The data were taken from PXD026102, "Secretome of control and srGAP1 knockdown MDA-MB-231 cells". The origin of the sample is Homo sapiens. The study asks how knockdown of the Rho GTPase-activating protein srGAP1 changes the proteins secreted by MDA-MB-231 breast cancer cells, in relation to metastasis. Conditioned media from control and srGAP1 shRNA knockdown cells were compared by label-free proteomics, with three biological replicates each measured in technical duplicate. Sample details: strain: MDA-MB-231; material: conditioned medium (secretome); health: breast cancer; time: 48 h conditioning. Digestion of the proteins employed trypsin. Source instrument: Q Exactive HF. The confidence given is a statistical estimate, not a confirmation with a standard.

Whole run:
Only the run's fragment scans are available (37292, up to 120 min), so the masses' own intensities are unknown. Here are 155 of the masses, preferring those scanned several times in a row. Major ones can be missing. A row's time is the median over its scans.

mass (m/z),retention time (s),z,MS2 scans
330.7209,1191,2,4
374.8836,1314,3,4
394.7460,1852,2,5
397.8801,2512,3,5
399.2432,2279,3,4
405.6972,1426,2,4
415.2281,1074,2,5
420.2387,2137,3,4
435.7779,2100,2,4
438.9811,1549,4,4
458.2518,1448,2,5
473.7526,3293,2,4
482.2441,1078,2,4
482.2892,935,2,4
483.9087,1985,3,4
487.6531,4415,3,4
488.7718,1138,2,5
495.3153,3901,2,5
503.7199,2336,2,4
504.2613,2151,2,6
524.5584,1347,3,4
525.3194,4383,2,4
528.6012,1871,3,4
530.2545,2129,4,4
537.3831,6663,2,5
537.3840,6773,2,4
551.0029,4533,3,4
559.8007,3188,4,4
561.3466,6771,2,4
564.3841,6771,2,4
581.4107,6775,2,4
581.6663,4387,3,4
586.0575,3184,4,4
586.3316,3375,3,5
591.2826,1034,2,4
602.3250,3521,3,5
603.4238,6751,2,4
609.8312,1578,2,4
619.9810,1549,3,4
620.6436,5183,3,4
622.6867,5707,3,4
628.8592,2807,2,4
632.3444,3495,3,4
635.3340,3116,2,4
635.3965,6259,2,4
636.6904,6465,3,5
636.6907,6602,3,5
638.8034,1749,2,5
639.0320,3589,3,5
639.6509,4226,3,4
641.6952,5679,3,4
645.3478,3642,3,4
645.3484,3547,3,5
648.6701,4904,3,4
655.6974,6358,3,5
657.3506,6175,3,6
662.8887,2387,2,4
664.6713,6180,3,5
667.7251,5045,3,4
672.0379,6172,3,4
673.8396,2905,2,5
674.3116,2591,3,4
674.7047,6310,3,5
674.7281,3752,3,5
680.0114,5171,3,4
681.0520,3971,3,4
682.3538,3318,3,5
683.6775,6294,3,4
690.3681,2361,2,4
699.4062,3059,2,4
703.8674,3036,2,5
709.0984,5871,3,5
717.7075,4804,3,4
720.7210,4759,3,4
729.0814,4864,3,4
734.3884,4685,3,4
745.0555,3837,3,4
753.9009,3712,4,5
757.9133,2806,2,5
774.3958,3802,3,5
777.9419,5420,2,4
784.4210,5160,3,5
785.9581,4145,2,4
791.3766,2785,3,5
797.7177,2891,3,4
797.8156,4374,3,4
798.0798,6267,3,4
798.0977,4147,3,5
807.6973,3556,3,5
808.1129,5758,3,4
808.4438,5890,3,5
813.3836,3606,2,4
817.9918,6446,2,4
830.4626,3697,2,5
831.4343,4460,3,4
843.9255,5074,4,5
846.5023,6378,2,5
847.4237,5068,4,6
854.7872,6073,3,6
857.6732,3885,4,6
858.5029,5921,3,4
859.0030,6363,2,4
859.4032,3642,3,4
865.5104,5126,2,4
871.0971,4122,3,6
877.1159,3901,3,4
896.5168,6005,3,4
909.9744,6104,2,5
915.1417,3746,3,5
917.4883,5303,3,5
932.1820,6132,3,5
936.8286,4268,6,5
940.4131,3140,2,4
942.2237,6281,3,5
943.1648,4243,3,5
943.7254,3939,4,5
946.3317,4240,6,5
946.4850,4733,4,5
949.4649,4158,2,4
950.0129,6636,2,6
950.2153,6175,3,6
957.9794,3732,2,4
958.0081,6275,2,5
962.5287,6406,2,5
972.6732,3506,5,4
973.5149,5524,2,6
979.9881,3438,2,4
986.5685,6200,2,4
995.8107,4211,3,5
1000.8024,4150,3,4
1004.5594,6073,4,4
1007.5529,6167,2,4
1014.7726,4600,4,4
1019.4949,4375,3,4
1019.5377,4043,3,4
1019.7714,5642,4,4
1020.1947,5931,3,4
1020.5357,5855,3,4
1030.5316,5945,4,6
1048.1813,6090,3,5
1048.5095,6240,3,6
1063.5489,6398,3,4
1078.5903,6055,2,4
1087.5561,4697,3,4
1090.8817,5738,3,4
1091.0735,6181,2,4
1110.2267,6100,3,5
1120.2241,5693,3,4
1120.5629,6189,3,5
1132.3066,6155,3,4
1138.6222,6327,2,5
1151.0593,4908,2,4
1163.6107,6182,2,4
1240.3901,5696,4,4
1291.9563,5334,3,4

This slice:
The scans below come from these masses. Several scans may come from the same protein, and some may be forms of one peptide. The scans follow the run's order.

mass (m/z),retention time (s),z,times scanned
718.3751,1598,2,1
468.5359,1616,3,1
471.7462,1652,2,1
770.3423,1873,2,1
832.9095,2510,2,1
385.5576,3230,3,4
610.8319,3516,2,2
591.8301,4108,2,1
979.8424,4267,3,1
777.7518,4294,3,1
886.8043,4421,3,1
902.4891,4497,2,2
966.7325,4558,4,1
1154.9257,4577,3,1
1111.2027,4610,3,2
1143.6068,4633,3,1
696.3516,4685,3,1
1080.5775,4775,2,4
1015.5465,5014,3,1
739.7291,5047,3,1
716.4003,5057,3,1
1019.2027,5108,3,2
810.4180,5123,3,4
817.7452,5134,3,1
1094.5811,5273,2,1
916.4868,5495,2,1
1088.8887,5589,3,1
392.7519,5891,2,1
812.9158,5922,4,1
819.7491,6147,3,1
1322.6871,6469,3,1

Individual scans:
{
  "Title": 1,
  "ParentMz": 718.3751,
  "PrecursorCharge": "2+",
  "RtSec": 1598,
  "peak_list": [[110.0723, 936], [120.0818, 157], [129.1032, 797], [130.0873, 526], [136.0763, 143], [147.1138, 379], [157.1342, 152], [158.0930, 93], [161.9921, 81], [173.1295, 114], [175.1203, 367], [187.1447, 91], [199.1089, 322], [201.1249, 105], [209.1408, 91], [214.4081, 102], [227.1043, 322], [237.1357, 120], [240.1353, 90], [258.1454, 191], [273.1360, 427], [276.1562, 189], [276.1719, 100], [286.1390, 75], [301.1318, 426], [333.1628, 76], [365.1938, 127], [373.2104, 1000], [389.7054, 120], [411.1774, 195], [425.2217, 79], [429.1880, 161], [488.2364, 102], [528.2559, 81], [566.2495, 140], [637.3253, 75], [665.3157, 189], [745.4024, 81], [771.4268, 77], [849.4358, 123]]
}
Peak assignments:
373.2104 → y3
110.0723 → Imm-H
129.1032 → y1-H2O
130.0873 → y1-NH3
273.1360 → a2
301.1318 → b2
147.1138 → y1
227.1043 → internal PE
199.1089 → internal PE-CO
411.1774 → b3-H2O
258.1454 → y2-H2O
665.3157 → b5
276.1562 → y2
429.1880 → b3
136.0763 → Imm-Y
566.2495 → b4
365.1938 → internal QHV
849.4358 → b7
389.7054 → b6++
237.1357 → internal HV
488.2364 → y4
209.1408 → internal HV-CO
528.2559 → internal YQHV
425.2217 → b7++
771.4268 → y7
637.3253 → a5
286.1390 → internal AVD
Match: HYQHVLAVDPEK - near certain, 99%

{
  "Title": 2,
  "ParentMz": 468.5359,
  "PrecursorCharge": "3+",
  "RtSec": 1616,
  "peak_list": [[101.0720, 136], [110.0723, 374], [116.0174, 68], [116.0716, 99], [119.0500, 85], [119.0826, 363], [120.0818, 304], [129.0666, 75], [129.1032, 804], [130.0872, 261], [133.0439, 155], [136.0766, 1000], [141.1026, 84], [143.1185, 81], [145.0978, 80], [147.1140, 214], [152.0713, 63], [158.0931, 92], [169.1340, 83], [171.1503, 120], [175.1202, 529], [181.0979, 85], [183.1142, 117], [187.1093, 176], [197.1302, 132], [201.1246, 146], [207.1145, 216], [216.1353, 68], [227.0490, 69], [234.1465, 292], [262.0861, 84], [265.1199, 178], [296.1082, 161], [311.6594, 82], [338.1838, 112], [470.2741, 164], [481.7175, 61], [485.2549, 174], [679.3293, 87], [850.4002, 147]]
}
Peak assignments:
136.0766 → Imm-Y
175.1202 → y1
110.0723 → Imm-H
120.0818 → Imm-F
485.2549 → y3
133.0439 → Imm-C(cam)
850.4002 → y7
338.1838 → y2
158.0931 → y1-NH3
679.3293 → y5
262.0861 → b2
311.6594 → y4++
481.7175 → y8-NH3++
Match: TC(+57.02)YEGNGHFYR - near certain, 99%

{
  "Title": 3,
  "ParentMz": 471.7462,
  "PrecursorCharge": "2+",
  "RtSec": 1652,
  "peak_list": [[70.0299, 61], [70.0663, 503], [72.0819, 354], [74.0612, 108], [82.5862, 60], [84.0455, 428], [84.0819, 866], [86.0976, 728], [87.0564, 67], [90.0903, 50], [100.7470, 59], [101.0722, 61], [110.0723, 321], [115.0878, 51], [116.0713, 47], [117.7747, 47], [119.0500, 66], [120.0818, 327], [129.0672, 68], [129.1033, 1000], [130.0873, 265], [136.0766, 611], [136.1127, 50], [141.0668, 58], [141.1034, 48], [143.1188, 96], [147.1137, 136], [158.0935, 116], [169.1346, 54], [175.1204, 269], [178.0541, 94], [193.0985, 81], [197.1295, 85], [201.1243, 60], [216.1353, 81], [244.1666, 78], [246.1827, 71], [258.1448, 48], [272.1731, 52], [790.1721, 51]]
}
Peak assignments: none
Match: no confident match

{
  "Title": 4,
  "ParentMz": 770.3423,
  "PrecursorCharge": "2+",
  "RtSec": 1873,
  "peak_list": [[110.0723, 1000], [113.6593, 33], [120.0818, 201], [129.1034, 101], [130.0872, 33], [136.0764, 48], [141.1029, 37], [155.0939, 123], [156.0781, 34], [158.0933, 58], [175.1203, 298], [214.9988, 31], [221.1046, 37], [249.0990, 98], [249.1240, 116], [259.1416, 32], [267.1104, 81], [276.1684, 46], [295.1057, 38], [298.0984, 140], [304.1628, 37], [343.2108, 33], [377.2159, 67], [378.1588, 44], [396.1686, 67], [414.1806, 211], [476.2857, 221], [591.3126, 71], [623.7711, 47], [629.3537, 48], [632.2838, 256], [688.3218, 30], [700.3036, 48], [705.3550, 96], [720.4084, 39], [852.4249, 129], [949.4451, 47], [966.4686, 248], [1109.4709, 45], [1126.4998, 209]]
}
Peak assignments:
110.0723 → Imm-H
175.1203 → y1
632.2838 → y10++
966.4686 → y8
476.2857 → y4
414.1806 → b3
1126.4998 → y9
120.0818 → Imm-F
298.0984 → internal HC(+57.02)
852.4249 → y7
249.1240 → a2
249.0990 → internal EH-H2O
705.3550 → y6
267.1104 → internal EH
591.3126 → y5
396.1686 → b3-H2O
377.2159 → y3
158.0933 → y1-NH3
949.4451 → y8-NH3
623.7711 → y10-NH3++
276.1684 → y2
1109.4709 → y9-NH3
259.1416 → y2-NH3
Match: FEHC(+57.02)NFNDVTTR - near certain, 99%

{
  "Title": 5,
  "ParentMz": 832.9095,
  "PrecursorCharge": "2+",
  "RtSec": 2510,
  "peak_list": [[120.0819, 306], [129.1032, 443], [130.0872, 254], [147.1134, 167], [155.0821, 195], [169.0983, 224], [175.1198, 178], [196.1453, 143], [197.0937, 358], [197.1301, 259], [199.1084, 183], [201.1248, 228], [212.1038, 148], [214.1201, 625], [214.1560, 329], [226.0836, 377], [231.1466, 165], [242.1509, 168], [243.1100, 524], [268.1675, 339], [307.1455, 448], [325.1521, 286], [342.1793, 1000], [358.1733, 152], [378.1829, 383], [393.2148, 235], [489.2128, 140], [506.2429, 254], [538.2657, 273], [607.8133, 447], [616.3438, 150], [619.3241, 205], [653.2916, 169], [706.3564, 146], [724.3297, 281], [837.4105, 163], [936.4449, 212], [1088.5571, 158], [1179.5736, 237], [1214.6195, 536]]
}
Peak assignments:
1214.6195 → b10
607.8133 → b10++
129.1032 → y1-H2O
130.0872 → y1-NH3
147.1134 → y1
Match: KENMEELLNLC(+57.02)SGK - toss-up, 60%

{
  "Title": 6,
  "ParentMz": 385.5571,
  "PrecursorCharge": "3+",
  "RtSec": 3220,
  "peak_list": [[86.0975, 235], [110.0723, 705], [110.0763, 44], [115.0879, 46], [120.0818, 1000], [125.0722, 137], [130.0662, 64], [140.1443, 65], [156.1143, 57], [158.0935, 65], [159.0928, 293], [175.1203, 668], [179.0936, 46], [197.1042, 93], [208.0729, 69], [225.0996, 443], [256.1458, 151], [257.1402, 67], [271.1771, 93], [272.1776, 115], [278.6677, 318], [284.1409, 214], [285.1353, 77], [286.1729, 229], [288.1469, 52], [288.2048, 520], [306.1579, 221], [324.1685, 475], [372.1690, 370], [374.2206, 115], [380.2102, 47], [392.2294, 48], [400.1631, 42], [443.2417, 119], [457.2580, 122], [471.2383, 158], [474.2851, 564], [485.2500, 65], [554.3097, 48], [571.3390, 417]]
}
Peak assignments:
120.0818 → Imm-F
110.0723 → Imm-H
175.1203 → y1
474.2851 → y3
288.2048 → y2
324.1685 → b3
225.0996 → internal SH
571.3390 → y4
372.1690 → internal SHF
159.0928 → Imm-W
86.0975 → Imm-L/I
286.1729 → y4++
306.1579 → b3-H2O
284.1409 → internal PW
471.2383 → b4
256.1458 → internal PW-CO
457.2580 → y3-NH3
443.2417 → a4
271.1771 → y2-NH3
197.1042 → internal SH-CO
285.1353 → internal HF
257.1402 → internal HF-CO
158.0935 → y1-NH3
485.2500 → internal SHFL
554.3097 → y4-NH3
Match: VSHFLPWIR - near certain, 99%

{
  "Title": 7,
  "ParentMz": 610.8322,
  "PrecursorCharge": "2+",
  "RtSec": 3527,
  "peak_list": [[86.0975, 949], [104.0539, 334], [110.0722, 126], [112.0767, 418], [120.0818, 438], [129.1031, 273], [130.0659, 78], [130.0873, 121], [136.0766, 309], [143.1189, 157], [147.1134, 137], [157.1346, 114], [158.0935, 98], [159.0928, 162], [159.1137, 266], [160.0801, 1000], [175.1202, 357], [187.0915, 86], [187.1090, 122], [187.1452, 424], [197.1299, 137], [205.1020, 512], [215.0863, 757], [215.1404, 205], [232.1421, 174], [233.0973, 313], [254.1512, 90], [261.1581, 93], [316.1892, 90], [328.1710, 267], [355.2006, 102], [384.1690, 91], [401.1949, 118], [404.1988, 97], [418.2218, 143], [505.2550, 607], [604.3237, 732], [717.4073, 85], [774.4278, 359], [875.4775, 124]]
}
Peak assignments:
86.0975 → Imm-L/I
215.0863 → b2-H2O
604.3237 → y5
505.2550 → y4
205.1020 → a2
187.1452 → internal TL-CO
774.4278 → y7
175.1202 → y1
104.0539 → Imm-M
233.0973 → b2
328.1710 → b3-H2O
159.1137 → internal VS-CO
215.1404 → internal TL
232.1421 → y2
159.0928 → Imm-W
418.2218 → y3
197.1299 → internal TL-H2O
875.4775 → y8
187.1090 → internal VS
401.1949 → y3-NH3
158.0935 → y1-NH3
316.1892 → internal TLT
717.4073 → y6
Match: MTLTGIVSWGR - near certain, 99%

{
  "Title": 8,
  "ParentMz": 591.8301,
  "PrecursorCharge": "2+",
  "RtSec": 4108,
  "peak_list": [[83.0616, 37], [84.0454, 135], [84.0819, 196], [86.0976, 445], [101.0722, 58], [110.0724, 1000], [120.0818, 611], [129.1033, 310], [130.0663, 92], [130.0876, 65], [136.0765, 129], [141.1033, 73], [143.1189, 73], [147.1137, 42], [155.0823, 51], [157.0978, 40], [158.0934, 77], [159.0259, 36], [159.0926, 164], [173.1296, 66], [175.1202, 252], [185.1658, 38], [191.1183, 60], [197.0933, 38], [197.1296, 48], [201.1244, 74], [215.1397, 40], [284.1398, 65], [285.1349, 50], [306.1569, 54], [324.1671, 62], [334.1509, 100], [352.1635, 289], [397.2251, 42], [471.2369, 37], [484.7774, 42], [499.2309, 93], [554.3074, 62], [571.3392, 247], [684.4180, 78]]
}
Relative to scan 6, the neutral mass is about 28.00 Da heavier. Recurring here: scan 6's y1 and y4. Moved by the same mass: that scan's b3 to 352.1635, b4 to 499.2309.
Peak assignments:
110.0724 → Imm-H
120.0818 → Imm-F
86.0976 → Imm-L/I
352.1635 → b3
175.1202 → y1
571.3392 → y4
159.0926 → Imm-W
334.1509 → b3-H2O
499.2309 → b4
684.4180 → y5
158.0934 → y1-NH3
284.1398 → internal PW
324.1671 → a3
554.3074 → y4-NH3
285.1349 → internal HF
484.7774 → y7++
397.2251 → internal LPW
197.0933 → b2-H2O
471.2369 → a4
Match: (+27.99)-VSHFLPWIR - toss-up, 50%; VS(+27.99)HFLPWIR - long shot, 35%
Positional isomers that this scan does not fully resolve.

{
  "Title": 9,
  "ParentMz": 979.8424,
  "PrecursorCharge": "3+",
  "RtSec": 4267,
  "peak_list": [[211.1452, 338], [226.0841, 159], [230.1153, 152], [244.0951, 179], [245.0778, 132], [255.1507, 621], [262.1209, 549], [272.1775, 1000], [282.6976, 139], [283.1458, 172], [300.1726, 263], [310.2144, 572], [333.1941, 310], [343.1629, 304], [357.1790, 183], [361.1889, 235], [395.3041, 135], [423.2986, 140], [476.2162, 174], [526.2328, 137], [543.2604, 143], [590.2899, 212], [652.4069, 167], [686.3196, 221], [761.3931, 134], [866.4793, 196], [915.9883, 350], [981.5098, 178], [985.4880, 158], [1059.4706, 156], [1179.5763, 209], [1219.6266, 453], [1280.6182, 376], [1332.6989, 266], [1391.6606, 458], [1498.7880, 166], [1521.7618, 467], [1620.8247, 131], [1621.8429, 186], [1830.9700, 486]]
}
Peak assignments: none
Match: no peptide assigned

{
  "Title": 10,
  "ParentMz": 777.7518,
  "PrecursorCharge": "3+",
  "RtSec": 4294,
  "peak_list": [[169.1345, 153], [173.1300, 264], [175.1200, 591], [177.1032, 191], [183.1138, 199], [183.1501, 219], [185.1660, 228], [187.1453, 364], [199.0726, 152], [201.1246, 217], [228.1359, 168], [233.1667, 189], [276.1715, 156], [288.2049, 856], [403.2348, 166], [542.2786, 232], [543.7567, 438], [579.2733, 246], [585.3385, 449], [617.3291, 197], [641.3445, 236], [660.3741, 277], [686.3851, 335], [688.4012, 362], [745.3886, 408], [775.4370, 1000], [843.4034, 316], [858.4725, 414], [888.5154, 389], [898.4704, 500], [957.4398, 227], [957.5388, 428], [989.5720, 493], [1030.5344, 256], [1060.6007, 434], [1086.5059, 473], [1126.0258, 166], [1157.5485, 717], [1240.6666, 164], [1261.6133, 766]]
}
Peak assignments:
288.2049 → y2
1261.6133 → b11
175.1200 → y1
898.4704 → b8
585.3385 → b5
957.5388 → y8
858.4725 → y7
745.3886 → y6
686.3851 → b6
617.3291 → y5
403.2348 → y3
Match: RISLDTPDFTDIVLQVDDIR - near certain, 99%

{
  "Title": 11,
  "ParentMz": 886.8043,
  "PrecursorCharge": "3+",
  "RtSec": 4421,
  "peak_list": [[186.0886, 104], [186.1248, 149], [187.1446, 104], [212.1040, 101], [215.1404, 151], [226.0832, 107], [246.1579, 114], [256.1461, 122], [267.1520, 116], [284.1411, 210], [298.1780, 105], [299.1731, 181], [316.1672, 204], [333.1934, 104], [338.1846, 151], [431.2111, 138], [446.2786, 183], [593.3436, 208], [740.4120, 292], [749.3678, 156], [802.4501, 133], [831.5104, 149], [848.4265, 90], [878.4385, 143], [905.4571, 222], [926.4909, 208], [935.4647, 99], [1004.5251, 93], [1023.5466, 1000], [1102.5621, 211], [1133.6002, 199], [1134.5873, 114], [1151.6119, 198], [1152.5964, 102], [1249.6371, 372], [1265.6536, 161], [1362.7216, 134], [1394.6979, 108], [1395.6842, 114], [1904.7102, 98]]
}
Peak assignments:
1023.5466 → y8
740.4120 → y6
284.1411 → internal PW
593.3436 → y5
926.4909 → y7
316.1672 → b2-NH3
1133.6002 → b10-H2O
1151.6119 → b10
446.2786 → b3
1265.6536 → y10
215.1404 → internal TI
338.1846 → y2
431.2111 → internal PWF
802.4501 → b7
256.1461 → internal PW-CO
1134.5873 → b10-NH3
1394.6979 → y11
187.1446 → internal TI-CO
333.1934 → b2
1152.5964 → b20-NH3++
Match: (+57.02)-FKIIGGEFTTIENQPWFAAIYR - likely, 70%

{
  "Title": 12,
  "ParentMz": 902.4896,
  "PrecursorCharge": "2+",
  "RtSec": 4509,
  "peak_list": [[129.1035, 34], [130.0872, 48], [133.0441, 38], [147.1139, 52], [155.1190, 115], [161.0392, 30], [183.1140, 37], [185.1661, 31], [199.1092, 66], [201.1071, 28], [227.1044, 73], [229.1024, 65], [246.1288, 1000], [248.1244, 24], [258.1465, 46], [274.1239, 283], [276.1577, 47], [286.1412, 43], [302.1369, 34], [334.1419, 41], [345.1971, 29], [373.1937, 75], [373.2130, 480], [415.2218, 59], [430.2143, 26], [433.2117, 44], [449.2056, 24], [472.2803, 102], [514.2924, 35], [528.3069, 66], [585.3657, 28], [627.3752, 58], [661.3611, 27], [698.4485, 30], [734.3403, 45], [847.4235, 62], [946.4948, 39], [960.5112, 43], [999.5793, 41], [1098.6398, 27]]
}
Peak assignments:
246.1288 → a2
373.2130 → y3
274.1239 → b2
472.2803 → y4
373.1937 → b3
227.1044 → internal PE
199.1092 → internal PE-CO
415.2218 → internal SDVL
147.1139 → y1
130.0872 → y1-NH3
276.1577 → y2
258.1465 → y2-H2O
433.2117 → internal VGEF
286.1412 → internal VGE
999.5793 → y9
334.1419 → internal GEF
133.0441 → a1
129.1035 → y1-H2O
302.1369 → internal VSD
698.4485 → y6
345.1971 → a3
585.3657 → y5
1098.6398 → y10
430.2143 → b4
449.2056 → internal FVSD
Match: C(+57.02)LVGEFVSDVLLVPEK - near certain, 99%

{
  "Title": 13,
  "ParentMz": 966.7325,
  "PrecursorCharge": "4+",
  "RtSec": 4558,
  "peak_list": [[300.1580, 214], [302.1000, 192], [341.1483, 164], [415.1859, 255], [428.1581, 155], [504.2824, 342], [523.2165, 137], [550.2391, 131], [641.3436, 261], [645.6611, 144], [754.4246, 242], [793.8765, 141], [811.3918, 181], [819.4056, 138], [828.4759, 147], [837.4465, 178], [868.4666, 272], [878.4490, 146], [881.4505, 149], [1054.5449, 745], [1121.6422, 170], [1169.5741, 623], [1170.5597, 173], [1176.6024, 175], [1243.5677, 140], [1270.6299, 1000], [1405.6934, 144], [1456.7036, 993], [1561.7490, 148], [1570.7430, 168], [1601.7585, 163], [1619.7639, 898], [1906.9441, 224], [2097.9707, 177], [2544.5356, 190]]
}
Peak assignments:
1270.6299 → y10
1456.7036 → y11
1619.7639 → y12
1054.5449 → y8
1169.5741 → y9
504.2824 → y4
868.4666 → y7
641.3436 → y5
415.1859 → internal IADD
754.4246 → y6
300.1580 → internal IAD
302.1000 → internal ADD
2097.9707 → y16
1601.7585 → y12-H2O
1405.6934 → b24++
Match: VVIADDLPHPFGLTQYSDYIYWTDWNLHSIER - very likely, 90%

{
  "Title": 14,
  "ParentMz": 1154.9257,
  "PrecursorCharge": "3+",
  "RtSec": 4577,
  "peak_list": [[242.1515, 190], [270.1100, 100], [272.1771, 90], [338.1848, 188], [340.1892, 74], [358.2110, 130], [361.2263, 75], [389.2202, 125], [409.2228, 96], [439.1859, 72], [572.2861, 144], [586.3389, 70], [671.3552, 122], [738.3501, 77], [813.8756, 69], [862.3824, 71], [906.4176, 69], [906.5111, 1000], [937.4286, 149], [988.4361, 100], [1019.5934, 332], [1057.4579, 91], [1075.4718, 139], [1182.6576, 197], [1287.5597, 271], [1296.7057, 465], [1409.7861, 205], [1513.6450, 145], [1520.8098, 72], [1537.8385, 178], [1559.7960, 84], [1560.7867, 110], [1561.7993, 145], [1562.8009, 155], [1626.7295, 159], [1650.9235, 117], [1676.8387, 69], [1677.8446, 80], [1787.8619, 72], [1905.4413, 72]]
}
Peak assignments:
906.5111 → y8
1296.7057 → y11
1019.5934 → y9
1287.5597 → b12
1409.7861 → y12
1182.6576 → y10
242.1515 → internal IQ
338.1848 → b3
1537.8385 → y13
1626.7295 → b15
1513.6450 → b14
572.2861 → b5
1075.4718 → b10
671.3552 → b6
1650.9235 → y14
988.4361 → b9
409.2228 → b4
1057.4579 → b10-H2O
738.3501 → internal PDPEIW
340.1892 → internal PEI
439.1859 → internal PDPE
1520.8098 → y13-NH3
813.8756 → b15++
Match: SHLAYVDDSSPDPEIWIQLNYLPSYGTLLR - near certain, 99%

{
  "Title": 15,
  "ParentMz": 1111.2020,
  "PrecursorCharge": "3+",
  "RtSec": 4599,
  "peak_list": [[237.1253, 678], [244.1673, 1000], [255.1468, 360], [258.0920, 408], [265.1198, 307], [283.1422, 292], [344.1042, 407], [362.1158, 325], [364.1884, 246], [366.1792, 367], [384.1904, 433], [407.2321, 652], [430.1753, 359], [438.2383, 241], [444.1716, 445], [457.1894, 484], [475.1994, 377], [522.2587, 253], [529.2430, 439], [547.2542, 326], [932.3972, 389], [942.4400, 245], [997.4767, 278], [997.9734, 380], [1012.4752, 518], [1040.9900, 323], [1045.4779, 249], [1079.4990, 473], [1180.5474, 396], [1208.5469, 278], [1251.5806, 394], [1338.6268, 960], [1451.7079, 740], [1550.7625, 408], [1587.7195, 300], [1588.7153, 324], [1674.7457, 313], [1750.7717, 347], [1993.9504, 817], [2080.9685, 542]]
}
Peak assignments:
244.1673 → y2
1338.6268 → b14
1993.9504 → b19
1451.7079 → y12
237.1253 → internal TY-CO
407.2321 → y3
2080.9685 → b20
1079.4990 → y8
444.1716 → internal PC(+57.02)W
384.1904 → b5-H2O
1550.7625 → y13
258.0920 → internal PC(+57.02)
1180.5474 → y9
1251.5806 → b13
997.9734 → y16++ isotope
547.2542 → b6-H2O
362.1158 → internal C(+57.02)GGS
1040.9900 → y17++
265.1198 → internal TY
283.1422 → b4-H2O
997.4767 → y16++
522.2587 → y4
364.1884 → internal VTY
942.4400 → y7
Match: GGSVTYVC(+57.02)GGSLISPC(+57.02)WVISATHC(+57.02)FIDYPK - very likely, 90%

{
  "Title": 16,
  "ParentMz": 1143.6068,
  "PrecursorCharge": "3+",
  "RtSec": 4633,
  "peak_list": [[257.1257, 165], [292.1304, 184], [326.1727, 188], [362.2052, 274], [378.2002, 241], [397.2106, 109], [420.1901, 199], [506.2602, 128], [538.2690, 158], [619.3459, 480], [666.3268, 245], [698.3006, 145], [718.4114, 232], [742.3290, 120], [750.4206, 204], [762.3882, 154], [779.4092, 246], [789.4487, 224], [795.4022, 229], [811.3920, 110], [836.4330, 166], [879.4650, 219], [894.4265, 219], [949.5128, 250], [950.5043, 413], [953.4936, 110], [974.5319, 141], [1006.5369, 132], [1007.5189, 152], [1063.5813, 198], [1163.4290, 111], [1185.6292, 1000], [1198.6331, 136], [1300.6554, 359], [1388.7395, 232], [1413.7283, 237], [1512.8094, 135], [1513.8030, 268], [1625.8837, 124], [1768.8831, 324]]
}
Peak assignments:
1185.6292 → y12
619.3459 → y6
1300.6554 → y13
949.5128 → b8
779.4092 → b6
666.3268 → b5
378.2002 → y4
1413.7283 → y14
718.4114 → y7
789.4487 → y8
420.1901 → internal YQQ
326.1727 → internal IDP
292.1304 → internal YQ
836.4330 → b7
257.1257 → internal QQ
538.2690 → b4
762.3882 → b6-NH3
974.5319 → y10
1512.8094 → y15
1006.5369 → b9
506.2602 → y5
1625.8837 → y16
397.2106 → internal GPIE
Match: FVYQQIGLGPIEEDTILVIDPNNAAVLQSSGK - very likely, 90%

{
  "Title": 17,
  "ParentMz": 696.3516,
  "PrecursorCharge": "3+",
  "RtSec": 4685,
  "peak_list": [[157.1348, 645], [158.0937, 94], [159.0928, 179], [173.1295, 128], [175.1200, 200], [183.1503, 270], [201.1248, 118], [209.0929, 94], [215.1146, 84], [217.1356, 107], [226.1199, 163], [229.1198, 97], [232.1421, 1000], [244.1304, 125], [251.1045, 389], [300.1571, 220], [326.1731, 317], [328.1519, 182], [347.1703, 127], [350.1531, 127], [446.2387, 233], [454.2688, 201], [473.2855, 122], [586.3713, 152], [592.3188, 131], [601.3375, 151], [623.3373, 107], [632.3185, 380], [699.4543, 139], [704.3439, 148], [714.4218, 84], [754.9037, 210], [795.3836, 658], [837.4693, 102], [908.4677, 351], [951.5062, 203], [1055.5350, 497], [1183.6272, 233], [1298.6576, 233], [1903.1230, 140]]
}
Peak assignments:
232.1421 → y2
795.3836 → y6
157.1348 → a2
1055.5350 → y8
632.3185 → y5
908.4677 → y7
326.1731 → internal DPL
1298.6576 → y10
1183.6272 → y9
446.2387 → y4
300.1571 → b3
754.9037 → y12++
454.2688 → internal PLDK
175.1200 → y1
159.0928 → Imm-W
601.3375 → internal PLDKF
592.3188 → y9++
350.1531 → internal YW
347.1703 → y3
244.1304 → internal DK
201.1248 → internal ID-CO
229.1198 → internal ID
158.0937 → y1-NH3
215.1146 → y2-NH3
714.4218 → internal PLDKFI
Match: AIDYDPLDKFIYWVDGR at M+1 - near certain, 99%

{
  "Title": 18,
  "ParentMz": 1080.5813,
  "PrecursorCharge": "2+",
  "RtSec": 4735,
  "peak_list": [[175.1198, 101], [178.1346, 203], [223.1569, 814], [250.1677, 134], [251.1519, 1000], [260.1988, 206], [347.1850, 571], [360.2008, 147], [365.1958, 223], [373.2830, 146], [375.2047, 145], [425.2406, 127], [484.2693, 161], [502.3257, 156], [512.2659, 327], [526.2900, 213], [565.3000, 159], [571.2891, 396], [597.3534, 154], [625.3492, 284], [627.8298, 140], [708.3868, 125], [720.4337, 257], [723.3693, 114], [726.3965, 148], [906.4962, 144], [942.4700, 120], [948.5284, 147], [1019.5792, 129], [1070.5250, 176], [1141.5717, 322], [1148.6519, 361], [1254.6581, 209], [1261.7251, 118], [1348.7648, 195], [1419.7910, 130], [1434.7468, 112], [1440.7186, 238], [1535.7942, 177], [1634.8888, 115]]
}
Peak assignments:
251.1519 → b2
223.1569 → a2
347.1850 → b3-H2O
571.2891 → b10++
512.2659 → b4
1141.5717 → b10
625.3492 → b5
720.4337 → y6
1440.7186 → b13
365.1958 → b3
1254.6581 → b11
260.1988 → y2
1535.7942 → y14
1070.5250 → b9
484.2693 → a4
502.3257 → y4
597.3534 → a5
726.3965 → b6
373.2830 → y3
375.2047 → internal LNF
906.4962 → y8
627.8298 → b11++
1019.5792 → y9
708.3868 → b6-H2O
942.4700 → b8
1434.7468 → y13
Match: HLNFLTSEQALADFAELIK - near certain, 99%

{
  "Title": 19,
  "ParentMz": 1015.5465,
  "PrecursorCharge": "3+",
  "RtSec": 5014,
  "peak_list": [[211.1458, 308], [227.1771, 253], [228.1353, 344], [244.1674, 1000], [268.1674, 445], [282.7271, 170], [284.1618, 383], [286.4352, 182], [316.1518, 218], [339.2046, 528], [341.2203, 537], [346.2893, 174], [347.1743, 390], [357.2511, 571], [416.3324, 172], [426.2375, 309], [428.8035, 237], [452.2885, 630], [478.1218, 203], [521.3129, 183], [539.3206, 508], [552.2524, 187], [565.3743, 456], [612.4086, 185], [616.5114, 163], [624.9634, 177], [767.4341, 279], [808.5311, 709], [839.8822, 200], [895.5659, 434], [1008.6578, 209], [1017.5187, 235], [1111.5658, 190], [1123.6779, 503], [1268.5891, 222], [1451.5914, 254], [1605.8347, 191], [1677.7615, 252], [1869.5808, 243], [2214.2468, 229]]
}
Peak assignments:
244.1674 → y2
808.5311 → y8
452.2885 → internal PVAAI
357.2511 → y3
341.2203 → b3
339.2046 → internal PVAA
1123.6779 → y11
565.3743 → internal PVAAIL
268.1674 → internal PVA
895.5659 → y9
284.1618 → internal SPV
227.1771 → b2
1677.7615 → b14-H2O
1268.5891 → b11
316.1518 → internal LDS
1008.6578 → y10
839.8822 → b14-NH3++
612.4086 → y6
Match: LINLDSC(+57.02)IDHSYYTLIDLSPVAAILPK - very likely, 90%

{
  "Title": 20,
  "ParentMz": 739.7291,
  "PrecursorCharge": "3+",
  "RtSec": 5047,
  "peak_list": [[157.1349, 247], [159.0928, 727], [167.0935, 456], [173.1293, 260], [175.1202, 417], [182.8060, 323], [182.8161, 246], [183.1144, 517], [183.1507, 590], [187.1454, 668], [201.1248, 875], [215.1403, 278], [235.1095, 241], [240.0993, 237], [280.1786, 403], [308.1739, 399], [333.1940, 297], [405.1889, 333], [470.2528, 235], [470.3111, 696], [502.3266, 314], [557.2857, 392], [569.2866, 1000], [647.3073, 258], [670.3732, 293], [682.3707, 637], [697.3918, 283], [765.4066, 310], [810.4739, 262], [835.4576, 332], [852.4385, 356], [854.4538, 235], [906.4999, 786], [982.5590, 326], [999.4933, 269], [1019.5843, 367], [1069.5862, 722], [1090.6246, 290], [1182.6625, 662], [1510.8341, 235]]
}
Peak assignments:
569.2866 → b4
906.4999 → y8
187.1454 → y3++
682.3707 → b5
167.0935 → a1
280.1786 → a2
308.1739 → b2
1019.5843 → y9
852.4385 → b7-H2O
405.1889 → b3-NH3
835.4576 → y7
502.3266 → y4
765.4066 → b6-H2O
1090.6246 → y10
215.1403 → internal LT
999.4933 → b8
Match: H(+57.02)LNFLTSEQALADFAELIK - toss-up, 45%; (+57.02)-HLNFLTSEQALADFAELIK - long shot, 25%
Positional isomers that this scan does not fully resolve.

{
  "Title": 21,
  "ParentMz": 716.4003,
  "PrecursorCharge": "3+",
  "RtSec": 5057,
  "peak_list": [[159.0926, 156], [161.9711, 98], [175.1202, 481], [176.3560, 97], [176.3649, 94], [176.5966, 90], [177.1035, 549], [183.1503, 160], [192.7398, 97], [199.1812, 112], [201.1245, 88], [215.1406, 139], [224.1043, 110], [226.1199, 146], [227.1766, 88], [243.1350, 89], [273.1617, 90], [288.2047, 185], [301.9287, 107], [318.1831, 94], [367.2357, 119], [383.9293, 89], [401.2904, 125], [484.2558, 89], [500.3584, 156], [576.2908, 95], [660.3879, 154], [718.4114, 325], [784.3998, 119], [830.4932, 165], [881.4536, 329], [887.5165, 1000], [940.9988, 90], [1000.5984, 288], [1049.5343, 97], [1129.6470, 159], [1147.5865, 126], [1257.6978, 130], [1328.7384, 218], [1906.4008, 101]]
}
Peak assignments:
887.5165 → y8
177.1035 → a2
175.1202 → y1
1000.5984 → y9
1328.7384 → y12
288.2047 → y2
830.4932 → y7
1129.6470 → y10
500.3584 → y4
660.3879 → y5
215.1406 → internal EL-CO
1257.6978 → y11
1147.5865 → b11
401.2904 → y3
199.1812 → internal LI-CO
318.1831 → b3
243.1350 → internal EL
227.1766 → internal LI
201.1245 → internal SL
Match: GFLFGPSLAQELGLGC(+57.02)VLIR - near certain, 99%

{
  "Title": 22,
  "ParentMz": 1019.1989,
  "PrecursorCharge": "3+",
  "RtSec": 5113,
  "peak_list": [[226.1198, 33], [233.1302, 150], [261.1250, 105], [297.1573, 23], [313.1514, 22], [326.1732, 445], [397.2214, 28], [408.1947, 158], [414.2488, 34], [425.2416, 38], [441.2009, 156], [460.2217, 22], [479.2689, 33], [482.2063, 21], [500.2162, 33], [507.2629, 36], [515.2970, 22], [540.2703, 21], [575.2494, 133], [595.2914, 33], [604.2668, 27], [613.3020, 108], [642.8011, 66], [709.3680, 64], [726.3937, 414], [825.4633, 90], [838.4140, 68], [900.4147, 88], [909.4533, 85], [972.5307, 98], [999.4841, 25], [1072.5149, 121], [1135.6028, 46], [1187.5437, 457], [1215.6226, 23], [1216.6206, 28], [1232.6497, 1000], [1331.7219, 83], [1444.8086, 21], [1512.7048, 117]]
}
Peak assignments:
1232.6497 → y11
1187.5437 → b10
326.1732 → b3
726.3937 → y7
408.1947 → internal PYF
441.2009 → internal DPLD
233.1302 → internal PY-CO
575.2494 → internal PQAYD
1072.5149 → b9
1512.7048 → b13
613.3020 → b5
261.1250 → internal PY
972.5307 → y9
825.4633 → y8
909.4533 → b8
1331.7219 → y12
838.4140 → b7
709.3680 → y7-NH3
1135.6028 → y10
425.2416 → internal PLDV
507.2629 → internal VPYF
414.2488 → y4
595.2914 → b5-H2O
226.1198 → internal PQ
500.2162 → internal PDWT
397.2214 → y4-NH3
1216.6206 → y11-NH3 isotope
297.1573 → internal PQA
1215.6226 → y11-NH3
313.1514 → internal PNT
515.2970 → y5
460.2217 → internal PQAY
1444.8086 → y13
Match: IPDWTPQAYDPLDVLVPYFVPNTPAAR - near certain, 99%

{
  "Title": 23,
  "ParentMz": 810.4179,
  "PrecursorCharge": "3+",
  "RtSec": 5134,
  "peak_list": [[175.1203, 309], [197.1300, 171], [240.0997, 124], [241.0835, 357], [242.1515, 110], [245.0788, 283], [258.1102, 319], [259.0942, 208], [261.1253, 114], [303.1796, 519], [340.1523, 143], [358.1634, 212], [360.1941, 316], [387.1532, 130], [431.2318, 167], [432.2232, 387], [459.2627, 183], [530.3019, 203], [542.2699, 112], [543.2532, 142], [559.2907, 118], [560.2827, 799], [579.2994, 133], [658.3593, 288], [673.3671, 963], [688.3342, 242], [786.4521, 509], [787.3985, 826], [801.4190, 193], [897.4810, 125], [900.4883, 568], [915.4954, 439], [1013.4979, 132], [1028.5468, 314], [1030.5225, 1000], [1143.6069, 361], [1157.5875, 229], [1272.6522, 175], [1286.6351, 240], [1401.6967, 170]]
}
Peak assignments:
1030.5225 → y8
673.3671 → y5
787.3985 → b7
560.2827 → y4
900.4883 → b8
303.1796 → y2
786.4521 → y6
915.4954 → y7
432.2232 → y3
1143.6069 → y9
241.0835 → internal EE-H2O
258.1102 → internal QE
360.1941 → b3
1028.5468 → b9
175.1203 → y1
658.3593 → b6
245.0788 → internal DE
688.3342 → internal PYVAQE
1286.6351 → b11
1157.5875 → b10
358.1634 → internal EID
259.0942 → internal EE
530.3019 → b5
459.2627 → b4
1272.6522 → y10
197.1300 → b2
1401.6967 → y11
431.2318 → internal PYVA
340.1523 → internal EID-H2O
543.2532 → y4-NH3
1013.4979 → y8-NH3
387.1532 → internal QEE
897.4810 → y7-H2O
240.0997 → internal QE-H2O
559.2907 → internal PYVAQ
261.1253 → internal PY
542.2699 → y4-H2O
242.1515 → internal IQ
Match: VPYVAQEIQEEIDELLQEQR - near certain, 99%

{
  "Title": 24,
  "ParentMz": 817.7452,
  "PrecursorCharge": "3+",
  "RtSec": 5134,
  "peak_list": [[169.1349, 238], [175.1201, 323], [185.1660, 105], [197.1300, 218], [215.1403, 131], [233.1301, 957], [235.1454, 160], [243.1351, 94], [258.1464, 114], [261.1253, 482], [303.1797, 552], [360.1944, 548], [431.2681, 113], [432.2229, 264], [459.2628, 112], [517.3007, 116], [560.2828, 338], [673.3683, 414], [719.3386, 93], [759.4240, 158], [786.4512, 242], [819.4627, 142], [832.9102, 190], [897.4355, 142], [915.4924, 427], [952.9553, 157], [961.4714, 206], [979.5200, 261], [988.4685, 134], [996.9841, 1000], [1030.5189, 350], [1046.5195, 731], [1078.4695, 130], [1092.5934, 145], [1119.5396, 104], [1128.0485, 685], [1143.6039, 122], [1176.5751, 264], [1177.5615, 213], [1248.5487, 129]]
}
Compared with scan 23, the neutral mass is about 21.98 Da heavier. The peaks in common include that scan's y2, y3, y4, y5, y6, y7, y8 and y9.
Peak assignments:
996.9841 → y16++
233.1301 → internal PY-CO
1046.5195 → y17++
1128.0485 → y18++
303.1797 → y2
360.1944 → b3
261.1253 → internal PY
915.4924 → y7
673.3683 → y5
1030.5189 → y8
560.2828 → y4
175.1201 → y1
1176.5751 → y19++
432.2229 → y3
786.4512 → y6
169.1349 → a2
197.1300 → b2
961.4714 → y15++
832.9102 → y13++
952.9553 → y15-NH3++
897.4355 → y14++
988.4685 → y16-NH3++
215.1403 → internal EI-CO
1143.6039 → y9
431.2681 → a4
459.2628 → b4
1119.5396 → y18-NH3++
243.1351 → internal EI
Match: VPYVAQEIQEEIDELLQEQR with a sodium ion in place of a proton (+21.982 Da); the site is not settled - very likely, 90%

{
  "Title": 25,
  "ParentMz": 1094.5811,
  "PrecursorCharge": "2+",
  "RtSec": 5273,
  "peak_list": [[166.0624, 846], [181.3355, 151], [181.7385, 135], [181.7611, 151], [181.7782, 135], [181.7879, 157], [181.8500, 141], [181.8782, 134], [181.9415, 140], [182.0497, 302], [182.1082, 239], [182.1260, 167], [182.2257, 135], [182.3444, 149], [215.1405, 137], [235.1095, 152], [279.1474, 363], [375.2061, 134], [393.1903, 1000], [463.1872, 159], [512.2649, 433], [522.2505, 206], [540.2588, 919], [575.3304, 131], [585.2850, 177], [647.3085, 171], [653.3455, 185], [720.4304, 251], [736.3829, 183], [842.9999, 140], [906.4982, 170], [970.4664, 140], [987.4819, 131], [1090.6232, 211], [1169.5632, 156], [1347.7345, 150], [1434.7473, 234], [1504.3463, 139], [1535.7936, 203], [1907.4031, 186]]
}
Relative to scan 18, this peptide measures about 28.00 Da heavier. Recurring here: that scan's y6, y8, y13 and y14. Moved by the same mass: that scan's b2 to 279.1474, b3 to 393.1903, b4 to 540.2588, b5 to 653.3455, b8 to 970.4664.
Peak assignments:
393.1903 → b3
540.2588 → b4
166.0624 → b1
512.2649 → a4
279.1474 → b2
720.4304 → y6
1434.7473 → y13
1090.6232 → y10
522.2505 → b4-H2O
1535.7936 → y14
653.3455 → b5
736.3829 → b6-H2O
585.2850 → b10++
906.4982 → y8
463.1872 → internal DFAE
1169.5632 → b10
1347.7345 → y12
970.4664 → b8
215.1405 → internal LT
375.2061 → internal LNF
Match: (+27.99)-HLNFLTSEQALADFAELIK - very likely, 90%

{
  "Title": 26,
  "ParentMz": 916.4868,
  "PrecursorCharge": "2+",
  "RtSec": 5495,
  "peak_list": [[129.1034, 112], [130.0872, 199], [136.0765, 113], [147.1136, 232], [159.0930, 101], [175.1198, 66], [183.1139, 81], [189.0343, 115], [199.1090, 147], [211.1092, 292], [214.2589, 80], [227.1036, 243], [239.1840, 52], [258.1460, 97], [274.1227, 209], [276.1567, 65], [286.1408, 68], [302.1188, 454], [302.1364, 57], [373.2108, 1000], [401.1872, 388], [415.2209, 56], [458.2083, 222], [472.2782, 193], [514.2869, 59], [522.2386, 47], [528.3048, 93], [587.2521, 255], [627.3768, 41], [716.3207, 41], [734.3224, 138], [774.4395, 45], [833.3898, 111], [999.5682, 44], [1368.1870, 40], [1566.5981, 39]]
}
Compared with scan 12, the neutral mass is about 27.99 Da heavier. Recurring here: that scan's y1, y2, y3, y4 and y9. Shifted by that mass: scan 12's b2 to 302.1188, b3 to 401.1872, b4 to 458.2083.
Peak assignments:
373.2108 → y3
302.1188 → b2
401.1872 → b3
587.2521 → b5
227.1036 → internal PE
147.1136 → y1
458.2083 → b4
274.1227 → a2
130.0872 → y1-NH3
472.2782 → y4
199.1090 → internal PE-CO
734.3224 → b6
189.0343 → b1
129.1034 → y1-H2O
833.3898 → b7
258.1460 → y2-H2O
286.1408 → internal VGE
276.1567 → y2
302.1364 → internal VSD
415.2209 → internal SDVL
999.5682 → y9
Match: (+27.99)-C(+57.02)LVGEFVSDVLLVPEK - very likely, 90%

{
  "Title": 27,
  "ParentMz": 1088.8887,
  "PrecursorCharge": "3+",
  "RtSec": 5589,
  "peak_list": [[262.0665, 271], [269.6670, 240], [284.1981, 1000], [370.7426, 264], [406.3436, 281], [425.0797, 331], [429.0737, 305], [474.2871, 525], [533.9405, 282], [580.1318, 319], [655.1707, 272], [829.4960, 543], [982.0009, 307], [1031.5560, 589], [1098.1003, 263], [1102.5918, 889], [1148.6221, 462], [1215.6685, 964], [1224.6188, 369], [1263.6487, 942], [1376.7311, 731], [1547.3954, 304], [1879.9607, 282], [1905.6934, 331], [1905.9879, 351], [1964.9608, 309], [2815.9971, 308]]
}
Peak assignments:
284.1981 → b3
1215.6685 → y10
1102.5918 → y9
1031.5560 → y8
829.4960 → y6
474.2871 → y3
1879.9607 → y15
Match: VLAVNQENEQLM(+15.99)EDYEKLASDLLEWIR - very likely, 90%

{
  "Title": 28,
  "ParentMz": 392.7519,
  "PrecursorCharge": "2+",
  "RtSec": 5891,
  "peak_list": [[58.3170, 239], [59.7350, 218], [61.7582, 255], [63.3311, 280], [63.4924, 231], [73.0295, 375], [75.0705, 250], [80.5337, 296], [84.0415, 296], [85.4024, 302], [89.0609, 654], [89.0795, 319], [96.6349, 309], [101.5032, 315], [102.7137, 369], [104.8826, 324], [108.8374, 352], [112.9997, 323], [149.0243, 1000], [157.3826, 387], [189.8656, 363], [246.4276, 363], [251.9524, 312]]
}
Peak assignments: none
Match: not identified

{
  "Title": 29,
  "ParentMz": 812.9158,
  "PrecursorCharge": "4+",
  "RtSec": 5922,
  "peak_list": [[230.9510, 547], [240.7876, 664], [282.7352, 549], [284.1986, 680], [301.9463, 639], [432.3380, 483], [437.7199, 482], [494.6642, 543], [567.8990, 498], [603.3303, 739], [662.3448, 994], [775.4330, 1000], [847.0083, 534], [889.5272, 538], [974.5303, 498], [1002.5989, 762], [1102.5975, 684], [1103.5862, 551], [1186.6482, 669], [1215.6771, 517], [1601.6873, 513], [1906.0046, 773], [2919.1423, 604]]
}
Relative to scan 27, this peptide measures about 16.01 Da lighter. Recurring here: scan 27's b3, y9 and y10.
Peak assignments:
603.3303 → y4
1102.5975 → y9
284.1986 → b3
1215.6771 → y10
Match: VLAVNQENEQLMEDYEKLASDLLEWIR - toss-up, 60%

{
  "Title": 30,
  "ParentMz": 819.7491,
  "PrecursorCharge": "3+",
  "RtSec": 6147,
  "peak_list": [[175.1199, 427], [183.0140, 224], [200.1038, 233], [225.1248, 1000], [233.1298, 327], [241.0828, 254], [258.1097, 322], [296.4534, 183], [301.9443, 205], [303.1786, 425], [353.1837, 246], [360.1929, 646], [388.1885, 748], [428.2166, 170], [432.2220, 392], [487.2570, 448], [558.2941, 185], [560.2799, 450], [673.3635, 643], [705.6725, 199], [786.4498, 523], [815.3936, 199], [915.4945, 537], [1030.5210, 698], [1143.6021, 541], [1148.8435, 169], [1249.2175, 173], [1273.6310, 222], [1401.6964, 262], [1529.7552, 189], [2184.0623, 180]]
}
Relative to scan 23, the neutral mass is about 27.99 Da heavier. Shared peaks include that scan's y3, y4, y5, y6, y7, y8, y9 and y11. Moved by the same mass: scan 23's b2 to 225.1248, b3 to 388.1885, b4 to 487.2570, b5 to 558.2941, b7 to 815.3936.
Peak assignments:
225.1248 → b2
388.1885 → b3
1030.5210 → y8
360.1929 → a3
673.3635 → y5
1143.6021 → y9
915.4945 → y7
786.4498 → y6
560.2799 → y4
487.2570 → b4
175.1199 → y1
303.1786 → y2
432.2220 → y3
258.1097 → internal QE
1401.6964 → y11
200.1038 → internal AQ
815.3936 → b7
1529.7552 → y12
558.2941 → b5
428.2166 → internal VAQE
Match: (+27.99)-VPYVAQEIQEEIDELLQEQR - very likely, 85%

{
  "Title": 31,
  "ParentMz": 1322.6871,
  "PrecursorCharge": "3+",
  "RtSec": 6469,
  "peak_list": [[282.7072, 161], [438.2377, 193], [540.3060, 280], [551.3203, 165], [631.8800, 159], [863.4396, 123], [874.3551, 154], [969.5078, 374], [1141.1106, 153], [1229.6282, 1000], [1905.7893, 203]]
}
Peak assignments:
1229.6282 → y11
969.5078 → y9
540.3060 → internal PTILD
438.2377 → y4
551.3203 → y5
Match: WGQVSEAYVSLLDLTPTILDWFSIPYPSYAIFGSK at M+2 - toss-up, 60%

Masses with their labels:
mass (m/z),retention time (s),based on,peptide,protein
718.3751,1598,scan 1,HYQHVLAVDPEK,APLP2
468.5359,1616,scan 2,TC(+57.02)YEGNGHFYR,PLAU
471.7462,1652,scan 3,no label,-
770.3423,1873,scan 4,FEHC(+57.02)NFNDVTTR,CD59
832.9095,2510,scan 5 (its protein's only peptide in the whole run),KENMEELLNLC(+57.02)SGK (uncertain),"CLSPN, if the peptide is right (rests on one peptide)"
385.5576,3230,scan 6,VSHFLPWIR,PLAU
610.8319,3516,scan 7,MTLTGIVSWGR,PLAU
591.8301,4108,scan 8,(+27.99)-VSHFLPWIR (site uncertain),PLAU
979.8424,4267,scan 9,no label,-
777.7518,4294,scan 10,RISLDTPDFTDIVLQVDDIR,LRP5
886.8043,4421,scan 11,(+57.02)-FKIIGGEFTTIENQPWFAAIYR (uncertain),"PLAU, if the peptide is right"
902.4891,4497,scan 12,C(+57.02)LVGEFVSDVLLVPEK,APLP2
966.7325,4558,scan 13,VVIADDLPHPFGLTQYSDYIYWTDWNLHSIER,LRP5
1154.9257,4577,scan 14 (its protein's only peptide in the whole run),SHLAYVDDSSPDPEIWIQLNYLPSYGTLLR,FRAS1 (rests on one peptide)
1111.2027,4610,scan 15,GGSVTYVC(+57.02)GGSLISPC(+57.02)WVISATHC(+57.02)FIDYPK,PLAU
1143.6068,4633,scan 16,FVYQQIGLGPIEEDTILVIDPNNAAVLQSSGK,PAM
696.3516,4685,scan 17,AIDYDPLDKFIYWVDGR at M+1,LRP5
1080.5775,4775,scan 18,HLNFLTSEQALADFAELIK,PRCP
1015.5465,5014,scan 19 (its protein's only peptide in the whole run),LINLDSC(+57.02)IDHSYYTLIDLSPVAAILPK,ENPP4 (rests on one peptide)
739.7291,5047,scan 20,H(+57.02)LNFLTSEQALADFAELIK (only a guess),"PRCP, if the peptide is right"
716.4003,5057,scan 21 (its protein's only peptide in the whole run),GFLFGPSLAQELGLGC(+57.02)VLIR,APRT (rests on one peptide)
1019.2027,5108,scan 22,IPDWTPQAYDPLDVLVPYFVPNTPAAR,SGSH
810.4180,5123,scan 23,VPYVAQEIQEEIDELLQEQR,APLP2
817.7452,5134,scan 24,"VPYVAQEIQEEIDELLQEQR, carrying a sodium ion in place of a proton (+21.982 Da) at an undetermined site",APLP2
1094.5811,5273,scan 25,(+27.99)-HLNFLTSEQALADFAELIK,PRCP
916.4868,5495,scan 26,(+27.99)-C(+57.02)LVGEFVSDVLLVPEK,APLP2
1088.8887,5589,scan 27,VLAVNQENEQLM(+15.99)EDYEKLASDLLEWIR,ACTN1
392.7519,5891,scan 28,no label,-
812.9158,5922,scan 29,VLAVNQENEQLMEDYEKLASDLLEWIR (uncertain),"ACTN1, if the peptide is right"
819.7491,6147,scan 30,(+27.99)-VPYVAQEIQEEIDELLQEQR,APLP2
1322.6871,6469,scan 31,WGQVSEAYVSLLDLTPTILDWFSIPYPSYAIFGSK at M+2 (uncertain),"SGSH, if the peptide is right"

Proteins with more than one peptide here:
- Scans 1, 12, 23, 24, 26 and 30: 3 peptides of Amyloid beta precursor like protein 2 (APLP2, Q06481). These scans cover residues 133-148, 510-521 and 550-569 of its 763 residues.
- Scans 2, 6, 7, 8 and 15: 4 peptides of Urokinase-type plasminogen activator (PLAU, P00749). These scans cover residues 69-79, 202-231, 388-398 and 412-420 of its 431 residues. Scan 11 may belong here too.
- Scans 10, 13 and 17: 3 peptides of Low-density lipoprotein receptor-related protein 5 (LRP5, O75197). These scans cover residues 354-373, 839-870 and 981-997 of its 1615 residues.